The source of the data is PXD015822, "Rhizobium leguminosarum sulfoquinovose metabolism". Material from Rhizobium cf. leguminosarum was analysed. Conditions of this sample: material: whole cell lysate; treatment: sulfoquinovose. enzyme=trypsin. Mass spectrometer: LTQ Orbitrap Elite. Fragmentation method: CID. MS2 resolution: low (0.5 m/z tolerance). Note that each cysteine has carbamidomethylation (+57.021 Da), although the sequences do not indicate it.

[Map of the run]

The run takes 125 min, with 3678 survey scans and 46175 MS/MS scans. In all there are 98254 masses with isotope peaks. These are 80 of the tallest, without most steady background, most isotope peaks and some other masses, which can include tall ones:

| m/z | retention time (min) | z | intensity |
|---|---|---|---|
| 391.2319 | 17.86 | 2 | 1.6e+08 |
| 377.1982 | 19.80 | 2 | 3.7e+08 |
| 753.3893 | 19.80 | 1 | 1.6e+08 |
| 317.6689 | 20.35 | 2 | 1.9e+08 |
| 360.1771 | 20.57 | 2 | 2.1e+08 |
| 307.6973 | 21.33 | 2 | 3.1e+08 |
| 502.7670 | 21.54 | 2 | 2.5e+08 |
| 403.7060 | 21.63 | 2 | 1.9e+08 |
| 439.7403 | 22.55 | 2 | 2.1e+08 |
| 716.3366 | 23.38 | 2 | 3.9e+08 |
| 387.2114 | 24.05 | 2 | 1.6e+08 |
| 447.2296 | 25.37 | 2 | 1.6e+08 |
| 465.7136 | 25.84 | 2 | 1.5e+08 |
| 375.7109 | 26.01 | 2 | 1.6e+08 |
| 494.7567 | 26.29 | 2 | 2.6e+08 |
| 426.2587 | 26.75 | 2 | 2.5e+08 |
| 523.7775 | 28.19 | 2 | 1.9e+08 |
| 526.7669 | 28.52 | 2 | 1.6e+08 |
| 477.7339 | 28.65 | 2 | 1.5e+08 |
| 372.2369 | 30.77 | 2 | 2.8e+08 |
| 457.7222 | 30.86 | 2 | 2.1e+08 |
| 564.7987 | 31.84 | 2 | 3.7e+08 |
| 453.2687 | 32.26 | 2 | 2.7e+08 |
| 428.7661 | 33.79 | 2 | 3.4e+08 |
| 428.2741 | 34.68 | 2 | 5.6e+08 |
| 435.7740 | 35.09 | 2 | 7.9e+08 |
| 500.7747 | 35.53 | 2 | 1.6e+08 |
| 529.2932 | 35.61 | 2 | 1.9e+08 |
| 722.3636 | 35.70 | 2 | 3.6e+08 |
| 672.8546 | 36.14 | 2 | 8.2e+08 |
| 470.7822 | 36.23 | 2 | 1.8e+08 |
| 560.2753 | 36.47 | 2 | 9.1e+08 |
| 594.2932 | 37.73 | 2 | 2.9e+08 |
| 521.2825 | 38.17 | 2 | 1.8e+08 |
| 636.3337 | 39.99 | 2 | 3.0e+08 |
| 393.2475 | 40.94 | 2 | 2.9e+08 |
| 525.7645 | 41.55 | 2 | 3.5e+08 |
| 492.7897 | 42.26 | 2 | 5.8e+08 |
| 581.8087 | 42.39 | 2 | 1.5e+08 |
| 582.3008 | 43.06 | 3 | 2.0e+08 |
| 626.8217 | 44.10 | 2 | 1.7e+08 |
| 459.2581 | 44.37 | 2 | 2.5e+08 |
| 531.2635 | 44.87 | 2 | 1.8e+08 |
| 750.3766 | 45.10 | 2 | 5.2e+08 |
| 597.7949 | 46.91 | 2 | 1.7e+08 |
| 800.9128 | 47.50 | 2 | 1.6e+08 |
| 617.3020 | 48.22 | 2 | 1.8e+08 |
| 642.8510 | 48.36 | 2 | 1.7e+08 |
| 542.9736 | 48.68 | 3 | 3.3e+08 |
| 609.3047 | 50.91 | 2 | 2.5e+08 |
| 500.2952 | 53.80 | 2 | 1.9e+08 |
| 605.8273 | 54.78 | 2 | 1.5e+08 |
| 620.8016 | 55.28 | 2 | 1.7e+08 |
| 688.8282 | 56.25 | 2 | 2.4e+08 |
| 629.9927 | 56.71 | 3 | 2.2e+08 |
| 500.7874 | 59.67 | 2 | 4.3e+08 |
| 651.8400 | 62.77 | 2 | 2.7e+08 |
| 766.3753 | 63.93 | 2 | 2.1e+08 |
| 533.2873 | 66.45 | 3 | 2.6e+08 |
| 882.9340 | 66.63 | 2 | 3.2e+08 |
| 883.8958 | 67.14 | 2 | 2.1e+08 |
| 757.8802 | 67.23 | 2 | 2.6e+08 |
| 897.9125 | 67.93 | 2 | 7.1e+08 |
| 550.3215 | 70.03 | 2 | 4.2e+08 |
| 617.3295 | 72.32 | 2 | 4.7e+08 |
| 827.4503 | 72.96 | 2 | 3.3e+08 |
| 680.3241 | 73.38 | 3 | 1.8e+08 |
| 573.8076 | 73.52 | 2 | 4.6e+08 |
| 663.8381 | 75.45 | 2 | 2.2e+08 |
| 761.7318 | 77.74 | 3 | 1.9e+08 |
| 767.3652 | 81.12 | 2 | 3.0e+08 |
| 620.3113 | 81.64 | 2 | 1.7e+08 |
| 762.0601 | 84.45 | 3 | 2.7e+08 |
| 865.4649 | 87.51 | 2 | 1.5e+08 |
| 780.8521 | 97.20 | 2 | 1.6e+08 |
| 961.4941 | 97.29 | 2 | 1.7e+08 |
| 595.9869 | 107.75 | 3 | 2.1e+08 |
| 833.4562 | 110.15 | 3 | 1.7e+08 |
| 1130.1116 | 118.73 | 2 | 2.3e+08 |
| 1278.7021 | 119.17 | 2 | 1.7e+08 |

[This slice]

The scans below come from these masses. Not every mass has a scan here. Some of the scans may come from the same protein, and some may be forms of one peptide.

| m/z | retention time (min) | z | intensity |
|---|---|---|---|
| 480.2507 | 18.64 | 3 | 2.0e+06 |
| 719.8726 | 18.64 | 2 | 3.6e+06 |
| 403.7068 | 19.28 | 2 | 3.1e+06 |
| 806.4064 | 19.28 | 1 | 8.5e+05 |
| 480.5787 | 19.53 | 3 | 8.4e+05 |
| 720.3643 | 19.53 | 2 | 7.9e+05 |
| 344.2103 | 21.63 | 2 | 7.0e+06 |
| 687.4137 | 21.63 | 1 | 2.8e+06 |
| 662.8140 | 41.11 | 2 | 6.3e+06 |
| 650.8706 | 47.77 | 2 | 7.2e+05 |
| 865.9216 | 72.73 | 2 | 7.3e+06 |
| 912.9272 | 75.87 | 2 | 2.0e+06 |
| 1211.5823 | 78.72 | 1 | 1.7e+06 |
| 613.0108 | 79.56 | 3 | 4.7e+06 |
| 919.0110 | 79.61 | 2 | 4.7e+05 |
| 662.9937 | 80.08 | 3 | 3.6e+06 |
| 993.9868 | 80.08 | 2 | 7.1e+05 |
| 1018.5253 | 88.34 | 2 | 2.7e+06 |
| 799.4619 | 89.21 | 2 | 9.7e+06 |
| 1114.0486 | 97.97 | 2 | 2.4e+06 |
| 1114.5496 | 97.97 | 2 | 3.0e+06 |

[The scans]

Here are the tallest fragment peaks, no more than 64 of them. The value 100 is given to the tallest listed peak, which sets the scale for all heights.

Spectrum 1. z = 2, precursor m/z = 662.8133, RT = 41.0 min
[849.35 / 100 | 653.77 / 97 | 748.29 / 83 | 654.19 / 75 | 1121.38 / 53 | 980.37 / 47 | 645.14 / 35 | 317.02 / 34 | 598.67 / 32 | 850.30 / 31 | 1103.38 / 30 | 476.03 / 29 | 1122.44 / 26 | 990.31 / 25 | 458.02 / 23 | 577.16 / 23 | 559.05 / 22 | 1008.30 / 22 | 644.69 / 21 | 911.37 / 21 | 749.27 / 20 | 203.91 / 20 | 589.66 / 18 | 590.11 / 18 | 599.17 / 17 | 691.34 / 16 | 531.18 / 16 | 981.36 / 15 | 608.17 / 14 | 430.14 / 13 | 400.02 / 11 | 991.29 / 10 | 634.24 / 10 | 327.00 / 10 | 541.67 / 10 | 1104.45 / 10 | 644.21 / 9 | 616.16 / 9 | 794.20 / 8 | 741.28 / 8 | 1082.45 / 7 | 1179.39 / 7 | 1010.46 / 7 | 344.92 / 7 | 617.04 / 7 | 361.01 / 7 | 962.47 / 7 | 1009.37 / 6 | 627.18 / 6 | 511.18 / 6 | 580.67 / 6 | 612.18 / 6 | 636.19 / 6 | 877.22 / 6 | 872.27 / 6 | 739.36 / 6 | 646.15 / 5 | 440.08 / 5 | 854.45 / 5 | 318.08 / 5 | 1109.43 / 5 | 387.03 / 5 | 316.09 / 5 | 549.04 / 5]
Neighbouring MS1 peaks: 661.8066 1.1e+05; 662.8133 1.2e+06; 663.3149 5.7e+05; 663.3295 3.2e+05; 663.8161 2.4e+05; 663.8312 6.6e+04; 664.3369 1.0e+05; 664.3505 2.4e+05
Best match: GASEMTGCTILGK (99%)
Protein: Cysteine synthase A (HLI17_10685, A0A7Y2R3P4, Rhizobium laguerreae)
Marked peaks: 203.91 y2, 317.02 y3, 430.14 y4, 531.18 y5, 691.34 y6, 748.29 y7, 849.35 y8, 980.37 y9, 1109.43 y10, 598.67 y11^2, 344.92 b4, 476.03 b5, 577.16 b6, 794.20 b8, 1008.30 b10, 1121.38 b11, 962.47 y9-H2O, 1179.39 y11-NH3, 327.00 b4-H2O, 458.02 b5-H2O, 559.05 b6-H2O, 616.16 b7-H2O, 877.22 b9-H2O, 990.31 b10-H2O, 1103.38 b11-H2O, 549.04 a6, 634.24 b7 or y12^2, 653.77 precursor-H2O^2, 749.27 y7+i, 850.30 y8+i, 981.36 y9+i, 991.29 b10-H2O+i, 1009.37 b10+i, 1104.45 b11-H2O+i, 1122.44 b11+i

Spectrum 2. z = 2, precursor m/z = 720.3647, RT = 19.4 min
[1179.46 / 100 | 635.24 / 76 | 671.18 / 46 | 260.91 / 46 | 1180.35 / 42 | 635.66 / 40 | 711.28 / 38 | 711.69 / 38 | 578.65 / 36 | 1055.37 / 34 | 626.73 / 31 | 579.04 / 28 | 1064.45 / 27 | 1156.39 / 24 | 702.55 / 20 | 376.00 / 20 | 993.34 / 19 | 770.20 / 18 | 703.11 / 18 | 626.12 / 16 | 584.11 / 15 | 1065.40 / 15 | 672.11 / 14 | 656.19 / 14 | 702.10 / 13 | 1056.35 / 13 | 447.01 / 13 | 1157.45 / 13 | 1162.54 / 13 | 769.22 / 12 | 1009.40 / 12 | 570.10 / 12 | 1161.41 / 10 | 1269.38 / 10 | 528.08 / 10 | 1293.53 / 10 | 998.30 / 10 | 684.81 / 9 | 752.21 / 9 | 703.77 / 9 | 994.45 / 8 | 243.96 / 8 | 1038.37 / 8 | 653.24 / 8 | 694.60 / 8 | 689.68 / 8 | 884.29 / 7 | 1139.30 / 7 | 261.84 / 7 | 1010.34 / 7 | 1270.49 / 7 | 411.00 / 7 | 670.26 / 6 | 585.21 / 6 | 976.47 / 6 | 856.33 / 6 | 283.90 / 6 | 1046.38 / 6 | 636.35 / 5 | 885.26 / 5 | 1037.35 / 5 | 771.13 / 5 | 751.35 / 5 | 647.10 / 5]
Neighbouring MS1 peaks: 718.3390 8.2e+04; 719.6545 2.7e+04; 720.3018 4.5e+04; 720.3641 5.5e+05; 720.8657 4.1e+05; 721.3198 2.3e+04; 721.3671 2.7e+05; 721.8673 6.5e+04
Best match: AVLTGNNVSHAN(deam)NK (95%)
Protein: Large ribosomal subunit protein bL28 (rpmB, B5ZRX6, Rhizobium leguminosarum)
Marked peaks: 260.91 y2, 376.00 y3, 447.01 y4, 584.11 y5, 671.18 y6, 770.20 y7, 884.29 y8, 998.30 y9, 1055.37 y10, 1156.39 y11, 578.65 y11^2, 1269.38 y12, 635.24 y12^2, 684.81 y13^2, 670.26 b7, 769.22 b8, 856.33 b9, 993.34 b10, 1064.45 b11, 1179.46 b12, 1293.53 b13, 243.96 y2-NH3, 1037.35 y10-H2O, 1038.37 y10-NH3, 1139.30 y11-NH3, 626.12 y12-H2O^2, 751.35 b8-H2O, 976.47 b10-NH3, 1046.38 b11-H2O, 1161.41 b12-H2O, 528.08 y10^2 or a6, 752.21 b8-NH3 or y7-H2O, 711.28 precursor-H2O^2, 585.21 y5+i, 672.11 y6+i, 771.13 y7+i, 885.26 y8+i, 994.45 b10+i, 1056.35 y10+i, 1065.40 b11+i, 1157.45 y11+i, 1180.35 b12+i, 1270.49 y12+i

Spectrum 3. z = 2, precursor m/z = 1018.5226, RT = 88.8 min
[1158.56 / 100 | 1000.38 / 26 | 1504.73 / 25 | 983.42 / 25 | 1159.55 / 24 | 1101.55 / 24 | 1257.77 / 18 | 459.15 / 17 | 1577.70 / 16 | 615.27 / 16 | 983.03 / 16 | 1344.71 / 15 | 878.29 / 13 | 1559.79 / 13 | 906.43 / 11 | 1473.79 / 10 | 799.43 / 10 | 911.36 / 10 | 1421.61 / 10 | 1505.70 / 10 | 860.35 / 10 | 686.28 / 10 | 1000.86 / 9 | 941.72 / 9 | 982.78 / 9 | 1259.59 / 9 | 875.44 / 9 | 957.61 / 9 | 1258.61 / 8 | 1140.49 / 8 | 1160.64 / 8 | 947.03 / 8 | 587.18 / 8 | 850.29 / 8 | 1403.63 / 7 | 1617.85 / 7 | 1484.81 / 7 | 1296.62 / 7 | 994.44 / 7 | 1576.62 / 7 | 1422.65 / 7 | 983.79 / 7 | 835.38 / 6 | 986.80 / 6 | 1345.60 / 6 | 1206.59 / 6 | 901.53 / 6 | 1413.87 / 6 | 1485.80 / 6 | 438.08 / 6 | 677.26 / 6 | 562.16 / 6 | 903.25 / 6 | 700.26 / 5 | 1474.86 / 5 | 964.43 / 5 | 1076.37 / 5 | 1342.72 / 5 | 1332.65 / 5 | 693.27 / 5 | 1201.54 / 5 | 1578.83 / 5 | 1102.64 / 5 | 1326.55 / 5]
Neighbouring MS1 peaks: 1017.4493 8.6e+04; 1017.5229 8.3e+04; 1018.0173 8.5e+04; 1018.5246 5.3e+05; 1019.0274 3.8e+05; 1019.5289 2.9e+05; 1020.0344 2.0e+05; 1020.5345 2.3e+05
Best match: VDGFICSVGSGGTLAGVAAGLK (99%)
Protein: Cysteine synthase A (HLI17_10685, A0A7Y2R3P4, Rhizobium laguerreae)
Marked peaks: 459.15 y5, 615.27 y7, 686.28 y8, 799.43 y9, 957.61 y11, 1101.55 y13, 1158.56 y14, 1257.77 y15, 1344.71 y16, 1504.73 y17, 1617.85 y18, 911.36 y20^2, 878.29 b8, 1421.61 b15, 1577.70 b17, 1140.49 y14-H2O, 860.35 b8-H2O, 1332.65 b14-H2O, 1403.63 b15-H2O, 850.29 a8, 994.44 a10, 1102.64 y13+i, 1159.55 y14+i, 1258.61 y15+i, 1345.60 y16+i, 1422.65 b15+i, 1505.70 y17+i, 1578.83 b17+i

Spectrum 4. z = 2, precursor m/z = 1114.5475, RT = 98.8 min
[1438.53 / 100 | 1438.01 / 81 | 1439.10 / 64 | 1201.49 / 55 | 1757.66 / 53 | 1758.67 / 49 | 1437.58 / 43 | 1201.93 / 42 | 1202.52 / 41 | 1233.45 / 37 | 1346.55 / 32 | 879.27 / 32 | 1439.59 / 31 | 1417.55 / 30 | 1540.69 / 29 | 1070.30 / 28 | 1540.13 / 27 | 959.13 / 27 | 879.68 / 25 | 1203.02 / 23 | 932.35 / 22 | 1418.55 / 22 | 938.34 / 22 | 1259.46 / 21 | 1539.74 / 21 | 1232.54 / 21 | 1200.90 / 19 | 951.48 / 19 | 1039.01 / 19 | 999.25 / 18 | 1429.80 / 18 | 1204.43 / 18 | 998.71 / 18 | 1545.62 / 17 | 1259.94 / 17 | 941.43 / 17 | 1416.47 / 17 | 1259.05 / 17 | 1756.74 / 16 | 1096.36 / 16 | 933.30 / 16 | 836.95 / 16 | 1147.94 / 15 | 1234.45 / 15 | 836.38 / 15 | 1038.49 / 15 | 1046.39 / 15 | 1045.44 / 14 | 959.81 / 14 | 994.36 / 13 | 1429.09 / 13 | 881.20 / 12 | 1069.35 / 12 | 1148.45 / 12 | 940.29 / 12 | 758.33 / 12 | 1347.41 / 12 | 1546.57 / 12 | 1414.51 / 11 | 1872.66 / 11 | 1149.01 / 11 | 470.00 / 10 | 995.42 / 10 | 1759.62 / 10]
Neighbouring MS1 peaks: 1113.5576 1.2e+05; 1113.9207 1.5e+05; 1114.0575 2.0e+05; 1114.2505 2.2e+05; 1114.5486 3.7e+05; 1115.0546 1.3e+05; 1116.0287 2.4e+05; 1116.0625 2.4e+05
Best match: no confident match

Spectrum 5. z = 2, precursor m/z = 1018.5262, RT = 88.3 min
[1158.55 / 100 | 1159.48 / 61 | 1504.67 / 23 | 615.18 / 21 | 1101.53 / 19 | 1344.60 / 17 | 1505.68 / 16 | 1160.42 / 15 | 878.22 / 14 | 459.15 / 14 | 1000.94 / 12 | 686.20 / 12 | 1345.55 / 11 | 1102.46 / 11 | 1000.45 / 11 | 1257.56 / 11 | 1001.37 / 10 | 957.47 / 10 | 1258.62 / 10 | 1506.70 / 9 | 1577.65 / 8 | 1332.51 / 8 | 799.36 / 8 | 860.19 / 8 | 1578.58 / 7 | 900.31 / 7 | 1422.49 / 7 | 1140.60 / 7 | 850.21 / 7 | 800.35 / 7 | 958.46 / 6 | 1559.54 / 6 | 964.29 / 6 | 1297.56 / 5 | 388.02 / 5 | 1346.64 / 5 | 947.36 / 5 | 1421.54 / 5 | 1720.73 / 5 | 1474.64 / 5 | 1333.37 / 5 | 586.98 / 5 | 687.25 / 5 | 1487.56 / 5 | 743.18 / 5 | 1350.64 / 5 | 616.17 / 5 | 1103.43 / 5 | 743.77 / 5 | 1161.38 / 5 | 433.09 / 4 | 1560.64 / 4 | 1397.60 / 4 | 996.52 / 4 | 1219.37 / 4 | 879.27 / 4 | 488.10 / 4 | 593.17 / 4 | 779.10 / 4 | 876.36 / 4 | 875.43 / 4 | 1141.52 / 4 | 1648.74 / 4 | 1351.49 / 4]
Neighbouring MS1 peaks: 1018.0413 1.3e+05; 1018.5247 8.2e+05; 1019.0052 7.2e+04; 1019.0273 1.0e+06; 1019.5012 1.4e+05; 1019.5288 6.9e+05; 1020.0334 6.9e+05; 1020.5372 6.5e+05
Same precursor as scan 3. The peaks in common include that scan's y8, y9, y11, y13, y14, y15, y16 and y17.
Best match: VDGFICSVGSGGTLAGVAAGLK (99%)
Protein: Cysteine synthase A (HLI17_10685, A0A7Y2R3P4, Rhizobium laguerreae)
Marked peaks: 388.02 y4, 459.15 y5, 615.18 y7, 686.20 y8, 799.36 y9, 900.31 y10, 957.47 y11, 1101.53 y13, 1158.55 y14, 1257.56 y15, 1344.60 y16, 1504.67 y17, 779.10 b7, 878.22 b8, 1350.64 b14, 1421.54 b15, 1577.65 b17, 1648.74 b18, 996.52 y12-H2O, 1140.60 y14-H2O, 1487.56 y17-NH3, 743.77 y17-H2O^2, 860.19 b8-H2O, 1219.37 b13-H2O, 1332.51 b14-H2O, 1559.54 b17-H2O, 850.21 a8, 616.17 y7+i, 687.25 y8+i, 879.27 b8+i, 958.46 y11+i, 1102.46 y13+i, 1159.48 y14+i, 1258.62 y15+i, 1333.37 b14-H2O+i, 1345.55 y16+i, 1351.49 b14+i, 1505.68 y17+i, 1578.58 b17+i

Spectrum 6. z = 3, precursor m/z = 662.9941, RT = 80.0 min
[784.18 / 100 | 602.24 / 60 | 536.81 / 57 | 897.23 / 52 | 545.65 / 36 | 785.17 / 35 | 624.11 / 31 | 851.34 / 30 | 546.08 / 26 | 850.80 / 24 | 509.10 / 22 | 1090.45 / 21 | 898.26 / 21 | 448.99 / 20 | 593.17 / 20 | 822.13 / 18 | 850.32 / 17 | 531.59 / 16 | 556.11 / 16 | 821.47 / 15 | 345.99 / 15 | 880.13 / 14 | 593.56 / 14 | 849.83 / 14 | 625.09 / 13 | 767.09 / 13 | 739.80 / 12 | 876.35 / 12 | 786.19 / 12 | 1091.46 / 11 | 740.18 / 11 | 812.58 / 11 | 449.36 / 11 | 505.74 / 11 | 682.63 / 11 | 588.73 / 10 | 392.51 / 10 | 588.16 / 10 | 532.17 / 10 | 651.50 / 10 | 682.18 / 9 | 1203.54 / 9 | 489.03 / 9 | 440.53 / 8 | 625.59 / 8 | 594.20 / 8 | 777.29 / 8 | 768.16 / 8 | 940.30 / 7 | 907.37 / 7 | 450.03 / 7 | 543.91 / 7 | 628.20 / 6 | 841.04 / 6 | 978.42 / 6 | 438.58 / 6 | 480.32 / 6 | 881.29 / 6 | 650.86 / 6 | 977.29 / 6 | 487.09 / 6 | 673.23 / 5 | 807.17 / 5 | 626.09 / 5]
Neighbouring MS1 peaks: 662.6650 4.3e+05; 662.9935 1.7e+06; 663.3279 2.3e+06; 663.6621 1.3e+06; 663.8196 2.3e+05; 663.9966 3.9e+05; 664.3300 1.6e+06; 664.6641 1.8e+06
Best match: DLGPGHTVVTILCDYGNR (99%)
Protein: Cysteine synthase A (HLI17_10685, A0A7Y2R3P4, Rhizobium laguerreae)
Marked peaks: 345.99 y3, 509.10 y4, 624.11 y5, 784.18 y6, 392.51 y6^2, 897.23 y7, 505.74 y8^2, 556.11 y9^2, 851.34 y15^2, 777.29 b8, 876.35 b9, 438.58 b9^2, 977.29 b10, 489.03 b10^2, 1090.45 b11, 545.65 b11^2, 1203.54 b12, 602.24 b12^2, 682.18 b13^2, 739.80 b14^2, 821.47 b15^2, 850.32 b16^2, 480.32 b10-H2O^2, 536.81 b11-H2O^2, 593.17 b12-H2O^2, 673.23 b13-H2O^2, 880.13 y16^2 or y7-NH3, 625.09 y5+i, 785.17 y6+i, 898.26 y7+i, 1091.46 b11+i

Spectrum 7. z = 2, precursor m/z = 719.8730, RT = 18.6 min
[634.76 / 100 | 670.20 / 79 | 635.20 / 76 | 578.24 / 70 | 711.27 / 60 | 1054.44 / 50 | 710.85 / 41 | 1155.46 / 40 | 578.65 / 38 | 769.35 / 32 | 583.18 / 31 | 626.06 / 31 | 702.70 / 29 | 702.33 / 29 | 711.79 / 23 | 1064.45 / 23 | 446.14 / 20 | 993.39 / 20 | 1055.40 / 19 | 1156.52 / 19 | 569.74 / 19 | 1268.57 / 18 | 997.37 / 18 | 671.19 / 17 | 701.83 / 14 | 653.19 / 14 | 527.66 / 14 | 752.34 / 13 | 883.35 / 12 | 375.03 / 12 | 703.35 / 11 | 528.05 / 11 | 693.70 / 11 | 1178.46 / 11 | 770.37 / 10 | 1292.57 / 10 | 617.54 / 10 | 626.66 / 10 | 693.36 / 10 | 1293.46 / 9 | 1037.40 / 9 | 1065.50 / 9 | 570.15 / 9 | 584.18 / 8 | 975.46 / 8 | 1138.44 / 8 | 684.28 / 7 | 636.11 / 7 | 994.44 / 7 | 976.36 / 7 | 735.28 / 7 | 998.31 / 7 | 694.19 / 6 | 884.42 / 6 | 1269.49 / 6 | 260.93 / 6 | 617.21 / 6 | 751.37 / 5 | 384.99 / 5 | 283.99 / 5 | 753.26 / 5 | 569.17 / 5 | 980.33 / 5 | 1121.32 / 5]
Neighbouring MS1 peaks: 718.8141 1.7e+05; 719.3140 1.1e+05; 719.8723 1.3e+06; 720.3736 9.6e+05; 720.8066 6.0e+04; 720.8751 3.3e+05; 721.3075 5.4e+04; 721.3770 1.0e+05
Relative to scan 2, this peptide measures about 0.98 Da lighter. The peaks in common include that scan's b10, b11, y2, y11^2 and y12^2.
Best match: AVLTGNNVSHANNK (99%)
Protein: Large ribosomal subunit protein bL28 (rpmB, B5ZRX6, Rhizobium leguminosarum)
Marked peaks: 260.93 y2, 375.03 y3, 446.14 y4, 583.18 y5, 670.20 y6, 769.35 y7, 883.35 y8, 997.37 y9, 1054.44 y10, 527.66 y10^2, 1155.46 y11, 578.24 y11^2, 1268.57 y12, 634.76 y12^2, 684.28 y13^2, 283.99 b3, 993.39 b10, 1064.45 b11, 1178.46 b12, 1292.57 b13, 980.33 y9-NH3, 1037.40 y10-NH3, 1138.44 y11-NH3, 569.17 y11-H2O^2, 752.34 b8-NH3, 975.46 b10-H2O, 653.19 y6-NH3 or b7-NH3, 711.27 precursor-H2O^2, 584.18 y5+i, 671.19 y6+i, 753.26 b8-NH3+i, 770.37 y7+i, 884.42 y8+i, 994.44 b10+i, 998.31 y9+i, 1055.40 y10+i, 1065.50 b11+i, 1156.52 y11+i, 1269.49 y12+i, 1293.46 b13+i

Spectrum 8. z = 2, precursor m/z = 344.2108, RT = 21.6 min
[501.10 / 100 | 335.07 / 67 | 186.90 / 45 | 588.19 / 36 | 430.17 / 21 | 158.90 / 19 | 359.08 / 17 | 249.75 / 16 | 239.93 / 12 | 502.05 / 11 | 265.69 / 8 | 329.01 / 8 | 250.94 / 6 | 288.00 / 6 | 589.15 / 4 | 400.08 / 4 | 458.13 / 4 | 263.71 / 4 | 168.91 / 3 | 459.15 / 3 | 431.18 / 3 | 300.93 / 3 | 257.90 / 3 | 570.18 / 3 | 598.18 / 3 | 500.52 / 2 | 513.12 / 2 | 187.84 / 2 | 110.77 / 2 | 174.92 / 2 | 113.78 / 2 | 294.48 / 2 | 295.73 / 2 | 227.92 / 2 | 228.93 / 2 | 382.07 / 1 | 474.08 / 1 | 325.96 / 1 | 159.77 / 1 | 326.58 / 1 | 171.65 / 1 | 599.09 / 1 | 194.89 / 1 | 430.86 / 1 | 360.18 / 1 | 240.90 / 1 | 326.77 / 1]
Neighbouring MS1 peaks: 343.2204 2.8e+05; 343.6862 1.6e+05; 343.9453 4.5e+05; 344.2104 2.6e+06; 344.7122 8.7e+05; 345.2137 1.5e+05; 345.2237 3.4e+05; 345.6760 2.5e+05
Best match: VSAAALR (95%)
Protein: Large ribosomal subunit protein bL28 (rpmB, B5ZRX6, Rhizobium leguminosarum)
Marked peaks: 174.92 y1, 288.00 y2, 359.08 y3, 430.17 y4, 501.10 y5, 588.19 y6, 186.90 b2, 257.90 b3, 329.01 b4, 400.08 b5, 513.12 b6, 570.18 y6-H2O, 168.91 b2-H2O, 239.93 b3-H2O, 158.90 a2, 335.07 precursor-H2O^2, 360.18 y3+i, 502.05 y5+i, 589.15 y6+i

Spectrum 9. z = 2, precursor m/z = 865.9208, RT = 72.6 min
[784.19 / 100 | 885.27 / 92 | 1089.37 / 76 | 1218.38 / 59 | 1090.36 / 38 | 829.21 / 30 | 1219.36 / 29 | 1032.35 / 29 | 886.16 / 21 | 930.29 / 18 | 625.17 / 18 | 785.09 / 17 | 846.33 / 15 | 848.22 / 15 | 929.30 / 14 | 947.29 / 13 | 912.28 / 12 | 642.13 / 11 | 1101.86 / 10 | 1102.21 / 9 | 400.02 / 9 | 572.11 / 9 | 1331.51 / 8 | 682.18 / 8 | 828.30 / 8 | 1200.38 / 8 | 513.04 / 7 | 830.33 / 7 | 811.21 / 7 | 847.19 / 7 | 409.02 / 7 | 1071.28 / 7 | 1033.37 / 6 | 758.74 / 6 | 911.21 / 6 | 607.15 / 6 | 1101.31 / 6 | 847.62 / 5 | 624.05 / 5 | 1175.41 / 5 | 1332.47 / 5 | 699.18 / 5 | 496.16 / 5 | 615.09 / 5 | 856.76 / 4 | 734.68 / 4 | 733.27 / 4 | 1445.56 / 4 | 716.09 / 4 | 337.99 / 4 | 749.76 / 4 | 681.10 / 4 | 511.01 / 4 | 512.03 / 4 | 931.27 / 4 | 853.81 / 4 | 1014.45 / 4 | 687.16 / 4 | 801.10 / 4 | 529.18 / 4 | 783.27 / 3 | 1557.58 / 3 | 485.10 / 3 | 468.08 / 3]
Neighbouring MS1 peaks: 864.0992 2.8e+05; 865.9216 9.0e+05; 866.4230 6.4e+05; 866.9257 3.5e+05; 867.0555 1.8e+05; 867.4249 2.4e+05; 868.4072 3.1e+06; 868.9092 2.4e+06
Best match: ITANLEGFTPDYAYR (85%); else ITANLEGFTPDFSYR (15%)
Protein: Cysteine synthase A (HLI17_10685, A0A7Y2R3P4, Rhizobium laguerreae)
Marked peaks (top candidate): 337.99 y2, 409.02 y3, 572.11 y4, 687.16 y5, 784.19 y6, 885.27 y7, 1032.35 y8, 1089.37 y9, 1218.38 y10, 1331.51 y11, 1445.56 y12, 758.74 y13^2, 400.02 b4, 513.04 b5, 642.13 b6, 699.18 b7, 846.33 b8, 947.29 b9, 1014.45 y8-H2O, 1071.28 y9-H2O, 1200.38 y10-H2O, 496.16 b5-NH3, 624.05 b6-H2O, 625.17 b6-NH3, 682.18 b7-NH3, 828.30 b8-H2O, 829.21 b8-NH3, 929.30 b9-H2O, 930.29 b9-NH3, 485.10 a5, 856.76 precursor-H2O^2, 785.09 y6+i, 830.33 b8-NH3+i, 847.19 b8+i, 886.16 y7+i, 931.27 b9-NH3+i, 1033.37 y8+i, 1090.36 y9+i, 1219.36 y10+i, 1332.47 y11+i

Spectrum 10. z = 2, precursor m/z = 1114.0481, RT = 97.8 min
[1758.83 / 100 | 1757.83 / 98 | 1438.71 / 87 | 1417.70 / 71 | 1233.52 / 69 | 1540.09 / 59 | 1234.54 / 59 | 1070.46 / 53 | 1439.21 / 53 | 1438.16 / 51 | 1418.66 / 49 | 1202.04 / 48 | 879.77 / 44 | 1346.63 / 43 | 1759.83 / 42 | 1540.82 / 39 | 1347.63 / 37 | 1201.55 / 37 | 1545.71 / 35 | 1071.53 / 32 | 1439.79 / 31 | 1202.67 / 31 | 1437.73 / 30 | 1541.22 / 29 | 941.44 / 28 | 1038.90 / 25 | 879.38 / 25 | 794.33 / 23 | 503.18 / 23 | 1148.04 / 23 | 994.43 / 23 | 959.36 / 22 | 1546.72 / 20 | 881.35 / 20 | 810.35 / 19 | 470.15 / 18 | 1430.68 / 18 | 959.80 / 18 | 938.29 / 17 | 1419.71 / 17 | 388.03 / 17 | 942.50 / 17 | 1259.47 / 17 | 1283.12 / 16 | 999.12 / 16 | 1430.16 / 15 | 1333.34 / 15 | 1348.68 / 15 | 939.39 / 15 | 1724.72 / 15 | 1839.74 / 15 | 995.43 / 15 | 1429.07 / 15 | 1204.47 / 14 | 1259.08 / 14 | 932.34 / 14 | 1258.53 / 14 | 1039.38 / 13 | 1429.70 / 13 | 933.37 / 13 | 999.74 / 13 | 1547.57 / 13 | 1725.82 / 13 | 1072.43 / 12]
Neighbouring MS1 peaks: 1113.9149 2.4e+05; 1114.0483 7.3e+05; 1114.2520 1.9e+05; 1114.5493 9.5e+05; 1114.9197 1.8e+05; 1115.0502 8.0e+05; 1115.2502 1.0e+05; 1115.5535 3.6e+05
Best match: IGIADPDGAALYEFYQN(deam)GALK (95%)
Protein: Cysteine synthase A (HLI17_10685, A0A7Y2R3P4, Rhizobium laguerreae)
Marked peaks: 503.18 y5, 794.33 y7, 941.44 y8, 1070.46 y9, 1233.52 y10, 1346.63 y11, 1417.70 y12, 1545.71 y14, 1757.83 y16, 879.77 y16^2, 470.15 b5, 810.35 b9, 881.35 b10, 994.43 b11, 1724.72 b16, 1839.74 b17, 942.50 y8+i, 995.43 b11+i, 1071.53 y9+i, 1234.54 y10+i, 1347.63 y11+i, 1418.66 y12+i, 1546.72 y14+i, 1725.82 b16+i, 1758.83 y16+i

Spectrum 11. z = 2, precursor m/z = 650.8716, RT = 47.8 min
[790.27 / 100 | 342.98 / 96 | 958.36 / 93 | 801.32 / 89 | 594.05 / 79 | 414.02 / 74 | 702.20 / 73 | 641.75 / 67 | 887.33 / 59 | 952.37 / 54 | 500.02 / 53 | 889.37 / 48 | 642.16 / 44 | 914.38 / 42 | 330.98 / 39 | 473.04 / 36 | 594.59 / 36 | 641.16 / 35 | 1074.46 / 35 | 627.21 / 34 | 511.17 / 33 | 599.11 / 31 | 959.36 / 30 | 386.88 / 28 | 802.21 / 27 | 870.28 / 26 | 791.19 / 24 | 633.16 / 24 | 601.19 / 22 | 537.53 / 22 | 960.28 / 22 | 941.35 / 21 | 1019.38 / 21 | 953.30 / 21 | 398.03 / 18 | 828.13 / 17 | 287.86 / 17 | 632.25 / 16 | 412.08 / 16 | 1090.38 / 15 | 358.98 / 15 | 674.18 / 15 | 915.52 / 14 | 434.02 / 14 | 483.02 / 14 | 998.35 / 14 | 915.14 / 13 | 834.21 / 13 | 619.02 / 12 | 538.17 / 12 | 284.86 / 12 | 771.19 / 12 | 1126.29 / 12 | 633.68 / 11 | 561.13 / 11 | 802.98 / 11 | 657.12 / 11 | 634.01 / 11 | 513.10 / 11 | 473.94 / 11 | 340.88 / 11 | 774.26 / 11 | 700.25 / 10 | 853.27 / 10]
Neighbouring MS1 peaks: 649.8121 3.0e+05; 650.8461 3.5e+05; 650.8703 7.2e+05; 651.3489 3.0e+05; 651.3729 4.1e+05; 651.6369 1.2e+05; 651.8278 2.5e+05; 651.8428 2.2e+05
Best match: IINAVYNVAPAR (99%)
Protein: SDR family NAD(P)-dependent oxidoreductase (HLI17_18710, A0A7Y2R6K0, Rhizobium laguerreae)
Marked peaks: 342.98 y3, 414.02 y4, 513.10 y5, 627.21 y6, 790.27 y7, 889.37 y8, 1074.46 y10, 412.08 b4, 511.17 b5, 674.18 b6, 887.33 b8, 958.36 b9, 657.12 b6-NH3, 771.19 b7-NH3, 870.28 b8-NH3, 941.35 b9-NH3, 641.75 precursor-H2O^2, 791.19 y7+i, 959.36 b9+i

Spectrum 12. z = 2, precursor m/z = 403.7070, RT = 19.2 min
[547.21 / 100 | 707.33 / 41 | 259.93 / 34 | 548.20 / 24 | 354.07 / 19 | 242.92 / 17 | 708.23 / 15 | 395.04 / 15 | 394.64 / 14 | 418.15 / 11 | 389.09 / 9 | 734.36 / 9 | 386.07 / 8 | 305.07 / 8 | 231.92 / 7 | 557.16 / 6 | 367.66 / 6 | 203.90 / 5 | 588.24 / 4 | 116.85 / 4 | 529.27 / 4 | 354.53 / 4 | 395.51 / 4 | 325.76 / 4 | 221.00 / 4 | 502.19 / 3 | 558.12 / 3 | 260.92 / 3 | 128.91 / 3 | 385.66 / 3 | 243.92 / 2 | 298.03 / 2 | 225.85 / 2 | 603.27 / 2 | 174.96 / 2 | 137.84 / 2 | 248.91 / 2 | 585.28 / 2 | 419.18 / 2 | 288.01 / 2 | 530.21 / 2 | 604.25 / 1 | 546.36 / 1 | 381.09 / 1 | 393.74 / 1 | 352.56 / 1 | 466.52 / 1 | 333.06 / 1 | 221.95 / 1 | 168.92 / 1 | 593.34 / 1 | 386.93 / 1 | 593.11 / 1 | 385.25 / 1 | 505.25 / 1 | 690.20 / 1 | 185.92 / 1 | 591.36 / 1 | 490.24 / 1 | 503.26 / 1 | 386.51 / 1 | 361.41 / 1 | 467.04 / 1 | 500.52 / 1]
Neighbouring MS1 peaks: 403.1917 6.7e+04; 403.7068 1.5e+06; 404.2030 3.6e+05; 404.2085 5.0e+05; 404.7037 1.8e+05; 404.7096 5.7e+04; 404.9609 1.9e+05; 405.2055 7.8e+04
Best match: VCELTGK (99%)
Protein: Large ribosomal subunit protein bL28 (rpmB, B5ZRX6, Rhizobium leguminosarum)
Marked peaks: 203.90 y2, 305.07 y3, 418.15 y4, 547.21 y5, 707.33 y6, 354.07 y6^2, 259.93 b2, 389.09 b3, 502.19 b4, 603.27 b5, 529.27 y5-H2O, 231.92 a2, 394.64 precursor-H2O^2, 419.18 y4+i, 503.26 b4+i, 548.20 y5+i, 708.23 y6+i

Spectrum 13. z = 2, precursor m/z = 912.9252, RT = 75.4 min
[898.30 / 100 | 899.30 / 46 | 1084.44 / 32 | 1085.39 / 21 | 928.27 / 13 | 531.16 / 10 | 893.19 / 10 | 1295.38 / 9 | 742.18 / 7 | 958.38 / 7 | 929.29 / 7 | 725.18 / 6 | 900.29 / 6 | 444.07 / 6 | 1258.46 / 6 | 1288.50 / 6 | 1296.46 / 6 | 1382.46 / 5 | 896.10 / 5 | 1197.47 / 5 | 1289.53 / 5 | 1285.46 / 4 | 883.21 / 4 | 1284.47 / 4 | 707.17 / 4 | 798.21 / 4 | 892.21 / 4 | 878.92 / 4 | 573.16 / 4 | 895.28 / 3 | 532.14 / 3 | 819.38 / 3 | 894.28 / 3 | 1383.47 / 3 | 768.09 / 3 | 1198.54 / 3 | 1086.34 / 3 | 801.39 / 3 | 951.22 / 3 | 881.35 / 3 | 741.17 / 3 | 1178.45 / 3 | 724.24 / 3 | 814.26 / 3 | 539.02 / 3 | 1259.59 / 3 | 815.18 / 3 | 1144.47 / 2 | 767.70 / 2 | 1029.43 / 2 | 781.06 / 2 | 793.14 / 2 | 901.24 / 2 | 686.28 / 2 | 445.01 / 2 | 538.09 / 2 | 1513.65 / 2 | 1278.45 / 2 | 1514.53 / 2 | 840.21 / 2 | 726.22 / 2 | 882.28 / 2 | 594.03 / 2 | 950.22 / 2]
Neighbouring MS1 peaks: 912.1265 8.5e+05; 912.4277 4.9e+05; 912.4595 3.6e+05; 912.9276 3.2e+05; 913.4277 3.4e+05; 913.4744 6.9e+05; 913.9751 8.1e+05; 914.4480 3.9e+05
Best match: no peptide assigned

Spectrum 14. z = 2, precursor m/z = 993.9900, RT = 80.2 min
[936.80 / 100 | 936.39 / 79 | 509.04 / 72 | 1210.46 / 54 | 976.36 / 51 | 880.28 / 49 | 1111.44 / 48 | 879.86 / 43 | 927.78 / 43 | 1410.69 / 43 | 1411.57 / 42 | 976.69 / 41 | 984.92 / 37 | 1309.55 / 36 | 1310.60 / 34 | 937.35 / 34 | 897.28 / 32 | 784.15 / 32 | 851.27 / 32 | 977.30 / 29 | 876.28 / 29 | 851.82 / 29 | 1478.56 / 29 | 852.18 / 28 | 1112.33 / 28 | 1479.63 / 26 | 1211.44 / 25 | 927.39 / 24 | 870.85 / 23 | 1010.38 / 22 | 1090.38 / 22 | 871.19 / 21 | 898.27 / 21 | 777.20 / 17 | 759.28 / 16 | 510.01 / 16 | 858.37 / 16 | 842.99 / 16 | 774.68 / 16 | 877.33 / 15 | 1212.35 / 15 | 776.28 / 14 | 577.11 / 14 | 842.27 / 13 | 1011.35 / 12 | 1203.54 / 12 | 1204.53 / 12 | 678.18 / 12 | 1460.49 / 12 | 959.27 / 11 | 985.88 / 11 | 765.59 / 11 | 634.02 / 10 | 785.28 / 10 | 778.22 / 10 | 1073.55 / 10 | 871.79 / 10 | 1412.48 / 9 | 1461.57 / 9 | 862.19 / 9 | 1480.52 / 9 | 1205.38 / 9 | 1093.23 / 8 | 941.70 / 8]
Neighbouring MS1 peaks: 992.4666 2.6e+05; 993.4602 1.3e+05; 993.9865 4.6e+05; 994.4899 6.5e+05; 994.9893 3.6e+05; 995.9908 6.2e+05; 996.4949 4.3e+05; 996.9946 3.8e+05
Same neutral mass as scan 6, at another charge and at about the same time. Recurring here: scan 6's b8, b9, b11, b12, y4, y6, y7 and y15^2.
Best match: DLGPGHTVVTILCDYGNR (99%)
Protein: Cysteine synthase A (HLI17_10685, A0A7Y2R3P4, Rhizobium laguerreae)
Marked peaks: 509.04 y4, 784.15 y6, 897.28 y7, 1010.38 y8, 1111.44 y9, 1210.46 y10, 1309.55 y11, 1410.69 y12, 851.27 y15^2, 879.86 y16^2, 936.80 y17^2, 577.11 b6, 678.18 b7, 777.20 b8, 876.28 b9, 1090.38 b11, 1203.54 b12, 1478.56 b14, 759.28 b8-H2O, 858.37 b9-H2O, 959.27 b10-H2O, 984.92 precursor-H2O^2, 510.01 y4+i, 778.22 b8+i, 785.28 y6+i, 877.33 b9+i, 898.27 y7+i, 1011.35 y8+i, 1112.33 y9+i, 1211.44 y10+i, 1310.60 y11+i, 1411.57 y12+i, 1479.63 b14+i

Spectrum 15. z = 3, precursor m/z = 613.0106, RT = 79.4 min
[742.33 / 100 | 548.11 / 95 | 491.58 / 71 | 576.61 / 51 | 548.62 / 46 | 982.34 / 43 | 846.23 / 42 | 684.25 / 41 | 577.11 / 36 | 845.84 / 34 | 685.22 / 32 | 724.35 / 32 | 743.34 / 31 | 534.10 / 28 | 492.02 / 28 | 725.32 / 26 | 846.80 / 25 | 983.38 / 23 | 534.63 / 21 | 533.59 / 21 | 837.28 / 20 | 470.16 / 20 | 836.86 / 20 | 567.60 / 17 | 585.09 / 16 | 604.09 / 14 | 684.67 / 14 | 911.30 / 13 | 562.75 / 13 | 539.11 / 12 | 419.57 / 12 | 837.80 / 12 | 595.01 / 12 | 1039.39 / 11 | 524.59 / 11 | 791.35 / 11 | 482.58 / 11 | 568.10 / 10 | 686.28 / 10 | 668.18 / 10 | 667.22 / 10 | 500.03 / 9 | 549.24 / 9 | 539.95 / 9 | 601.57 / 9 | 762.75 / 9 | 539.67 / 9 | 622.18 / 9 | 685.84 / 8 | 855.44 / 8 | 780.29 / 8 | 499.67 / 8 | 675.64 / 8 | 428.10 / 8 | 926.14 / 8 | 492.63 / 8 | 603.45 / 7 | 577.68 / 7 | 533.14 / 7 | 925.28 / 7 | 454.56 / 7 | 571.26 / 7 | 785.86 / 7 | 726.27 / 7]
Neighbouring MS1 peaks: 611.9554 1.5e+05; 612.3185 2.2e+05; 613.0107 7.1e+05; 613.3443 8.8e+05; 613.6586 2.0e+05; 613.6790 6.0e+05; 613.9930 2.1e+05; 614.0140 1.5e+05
Best match: TFHPSVLEAIGNTPLIK (99%)
Protein: Cysteine synthase A (HLI17_10685, A0A7Y2R3P4, Rhizobium laguerreae)
Marked peaks: 470.16 y4, 571.26 y5, 742.33 y7, 855.44 y8, 428.10 y8^2, 585.09 y11^2, 911.30 b8, 982.34 b9, 491.58 b9^2, 548.11 b10^2, 576.61 b11^2, 684.25 b13^2, 846.23 b16^2, 454.56 y9-H2O^2, 785.86 y15-H2O^2, 743.34 y7+i, 983.38 b9+i

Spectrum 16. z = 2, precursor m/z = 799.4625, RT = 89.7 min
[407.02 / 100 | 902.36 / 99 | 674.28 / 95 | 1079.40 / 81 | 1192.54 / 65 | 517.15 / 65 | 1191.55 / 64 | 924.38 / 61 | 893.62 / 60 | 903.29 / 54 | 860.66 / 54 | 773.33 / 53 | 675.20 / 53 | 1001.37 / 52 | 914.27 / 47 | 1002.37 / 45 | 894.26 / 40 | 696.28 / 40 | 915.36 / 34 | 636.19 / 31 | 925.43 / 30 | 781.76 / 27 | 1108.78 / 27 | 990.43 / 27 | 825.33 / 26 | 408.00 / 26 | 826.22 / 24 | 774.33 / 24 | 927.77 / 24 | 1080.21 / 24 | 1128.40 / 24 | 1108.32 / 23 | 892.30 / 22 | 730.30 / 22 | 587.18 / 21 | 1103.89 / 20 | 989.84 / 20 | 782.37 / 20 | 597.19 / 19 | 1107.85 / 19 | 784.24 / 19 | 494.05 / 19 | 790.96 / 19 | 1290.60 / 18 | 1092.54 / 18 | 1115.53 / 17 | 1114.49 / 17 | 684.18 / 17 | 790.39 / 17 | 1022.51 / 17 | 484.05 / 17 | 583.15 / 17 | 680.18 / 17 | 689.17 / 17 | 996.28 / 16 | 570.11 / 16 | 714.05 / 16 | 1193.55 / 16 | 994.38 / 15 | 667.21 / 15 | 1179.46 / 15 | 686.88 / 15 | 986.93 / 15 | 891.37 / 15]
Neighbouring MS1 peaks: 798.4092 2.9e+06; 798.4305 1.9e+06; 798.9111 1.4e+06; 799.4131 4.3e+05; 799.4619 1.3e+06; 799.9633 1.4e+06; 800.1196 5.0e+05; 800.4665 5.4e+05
Best match: LLGAELVEVPAVPYK (99%)
Protein: Cysteine synthase A (HLI17_10685, A0A7Y2R3P4, Rhizobium laguerreae)
Marked peaks: 407.02 y3, 674.28 y6, 773.33 y7, 902.36 y8, 1001.37 y9, 1114.49 y10, 484.05 b5, 597.19 b6, 696.28 b7, 825.33 b8, 924.38 b9, 1092.54 b11, 1191.55 b12, 790.39 precursor-H2O^2, 408.00 y3+i, 675.20 y6+i, 774.33 y7+i, 903.29 y8+i, 925.43 b9+i

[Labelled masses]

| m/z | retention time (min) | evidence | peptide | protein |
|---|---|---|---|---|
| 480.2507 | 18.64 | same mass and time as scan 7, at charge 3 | AVLTGNNVSHANNK | rpmB |
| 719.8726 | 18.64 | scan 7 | AVLTGNNVSHANNK | rpmB |
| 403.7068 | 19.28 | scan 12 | VCELTGK | rpmB |
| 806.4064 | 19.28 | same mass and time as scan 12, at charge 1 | VCELTGK | rpmB |
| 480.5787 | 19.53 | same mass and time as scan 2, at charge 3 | AVLTGNNVSHAN(deam)NK | rpmB |
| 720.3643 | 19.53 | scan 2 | AVLTGNNVSHAN(deam)NK | rpmB |
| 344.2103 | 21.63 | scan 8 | VSAAALR | rpmB |
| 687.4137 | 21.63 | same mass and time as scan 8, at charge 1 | VSAAALR | rpmB |
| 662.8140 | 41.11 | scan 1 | GASEMTGCTILGK | Cysteine synthase A (A0A7Y2R3P4) |
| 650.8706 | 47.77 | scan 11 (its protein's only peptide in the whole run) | IINAVYNVAPAR | SDR family NAD(P)-dependent oxidoreductase (A0A7Y2R6K0) (rests on one peptide) |
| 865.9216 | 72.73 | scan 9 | ITANLEGFTPDYAYR | Cysteine synthase A (A0A7Y2R3P4) |
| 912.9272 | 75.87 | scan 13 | unknown | - |
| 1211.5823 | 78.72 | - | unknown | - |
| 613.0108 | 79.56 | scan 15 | TFHPSVLEAIGNTPLIK | Cysteine synthase A (A0A7Y2R3P4) |
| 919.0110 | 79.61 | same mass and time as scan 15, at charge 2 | TFHPSVLEAIGNTPLIK | Cysteine synthase A (A0A7Y2R3P4) |
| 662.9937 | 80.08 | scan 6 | DLGPGHTVVTILCDYGNR | Cysteine synthase A (A0A7Y2R3P4) |
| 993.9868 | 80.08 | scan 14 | DLGPGHTVVTILCDYGNR | Cysteine synthase A (A0A7Y2R3P4) |
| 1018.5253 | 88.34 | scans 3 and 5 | VDGFICSVGSGGTLAGVAAGLK | Cysteine synthase A (A0A7Y2R3P4) |
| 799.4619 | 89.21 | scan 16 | LLGAELVEVPAVPYK | Cysteine synthase A (A0A7Y2R3P4) |
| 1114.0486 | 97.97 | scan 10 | IGIADPDGAALYEFYQN(deam)GALK | Cysteine synthase A (A0A7Y2R3P4) |
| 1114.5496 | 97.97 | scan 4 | unknown | - |

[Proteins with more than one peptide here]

- Scans 1, 3, 5, 6, 9, 10, 14, 15 and 16: 7 peptides of Cysteine synthase A (HLI17_10685, A0A7Y2R3P4, Rhizobium laguerreae). These scans cover residues 2-18, 21-33, 108-122, 177-198, 206-226, 241-255 and 293-310 of its 345 residues.
- Scans 2, 7, 8 and 12: 3 peptides of Large ribosomal subunit protein bL28 (rpmB, B5ZRX6, Rhizobium leguminosarum). These scans cover residues 4-24 and 51-57 of its 99 residues.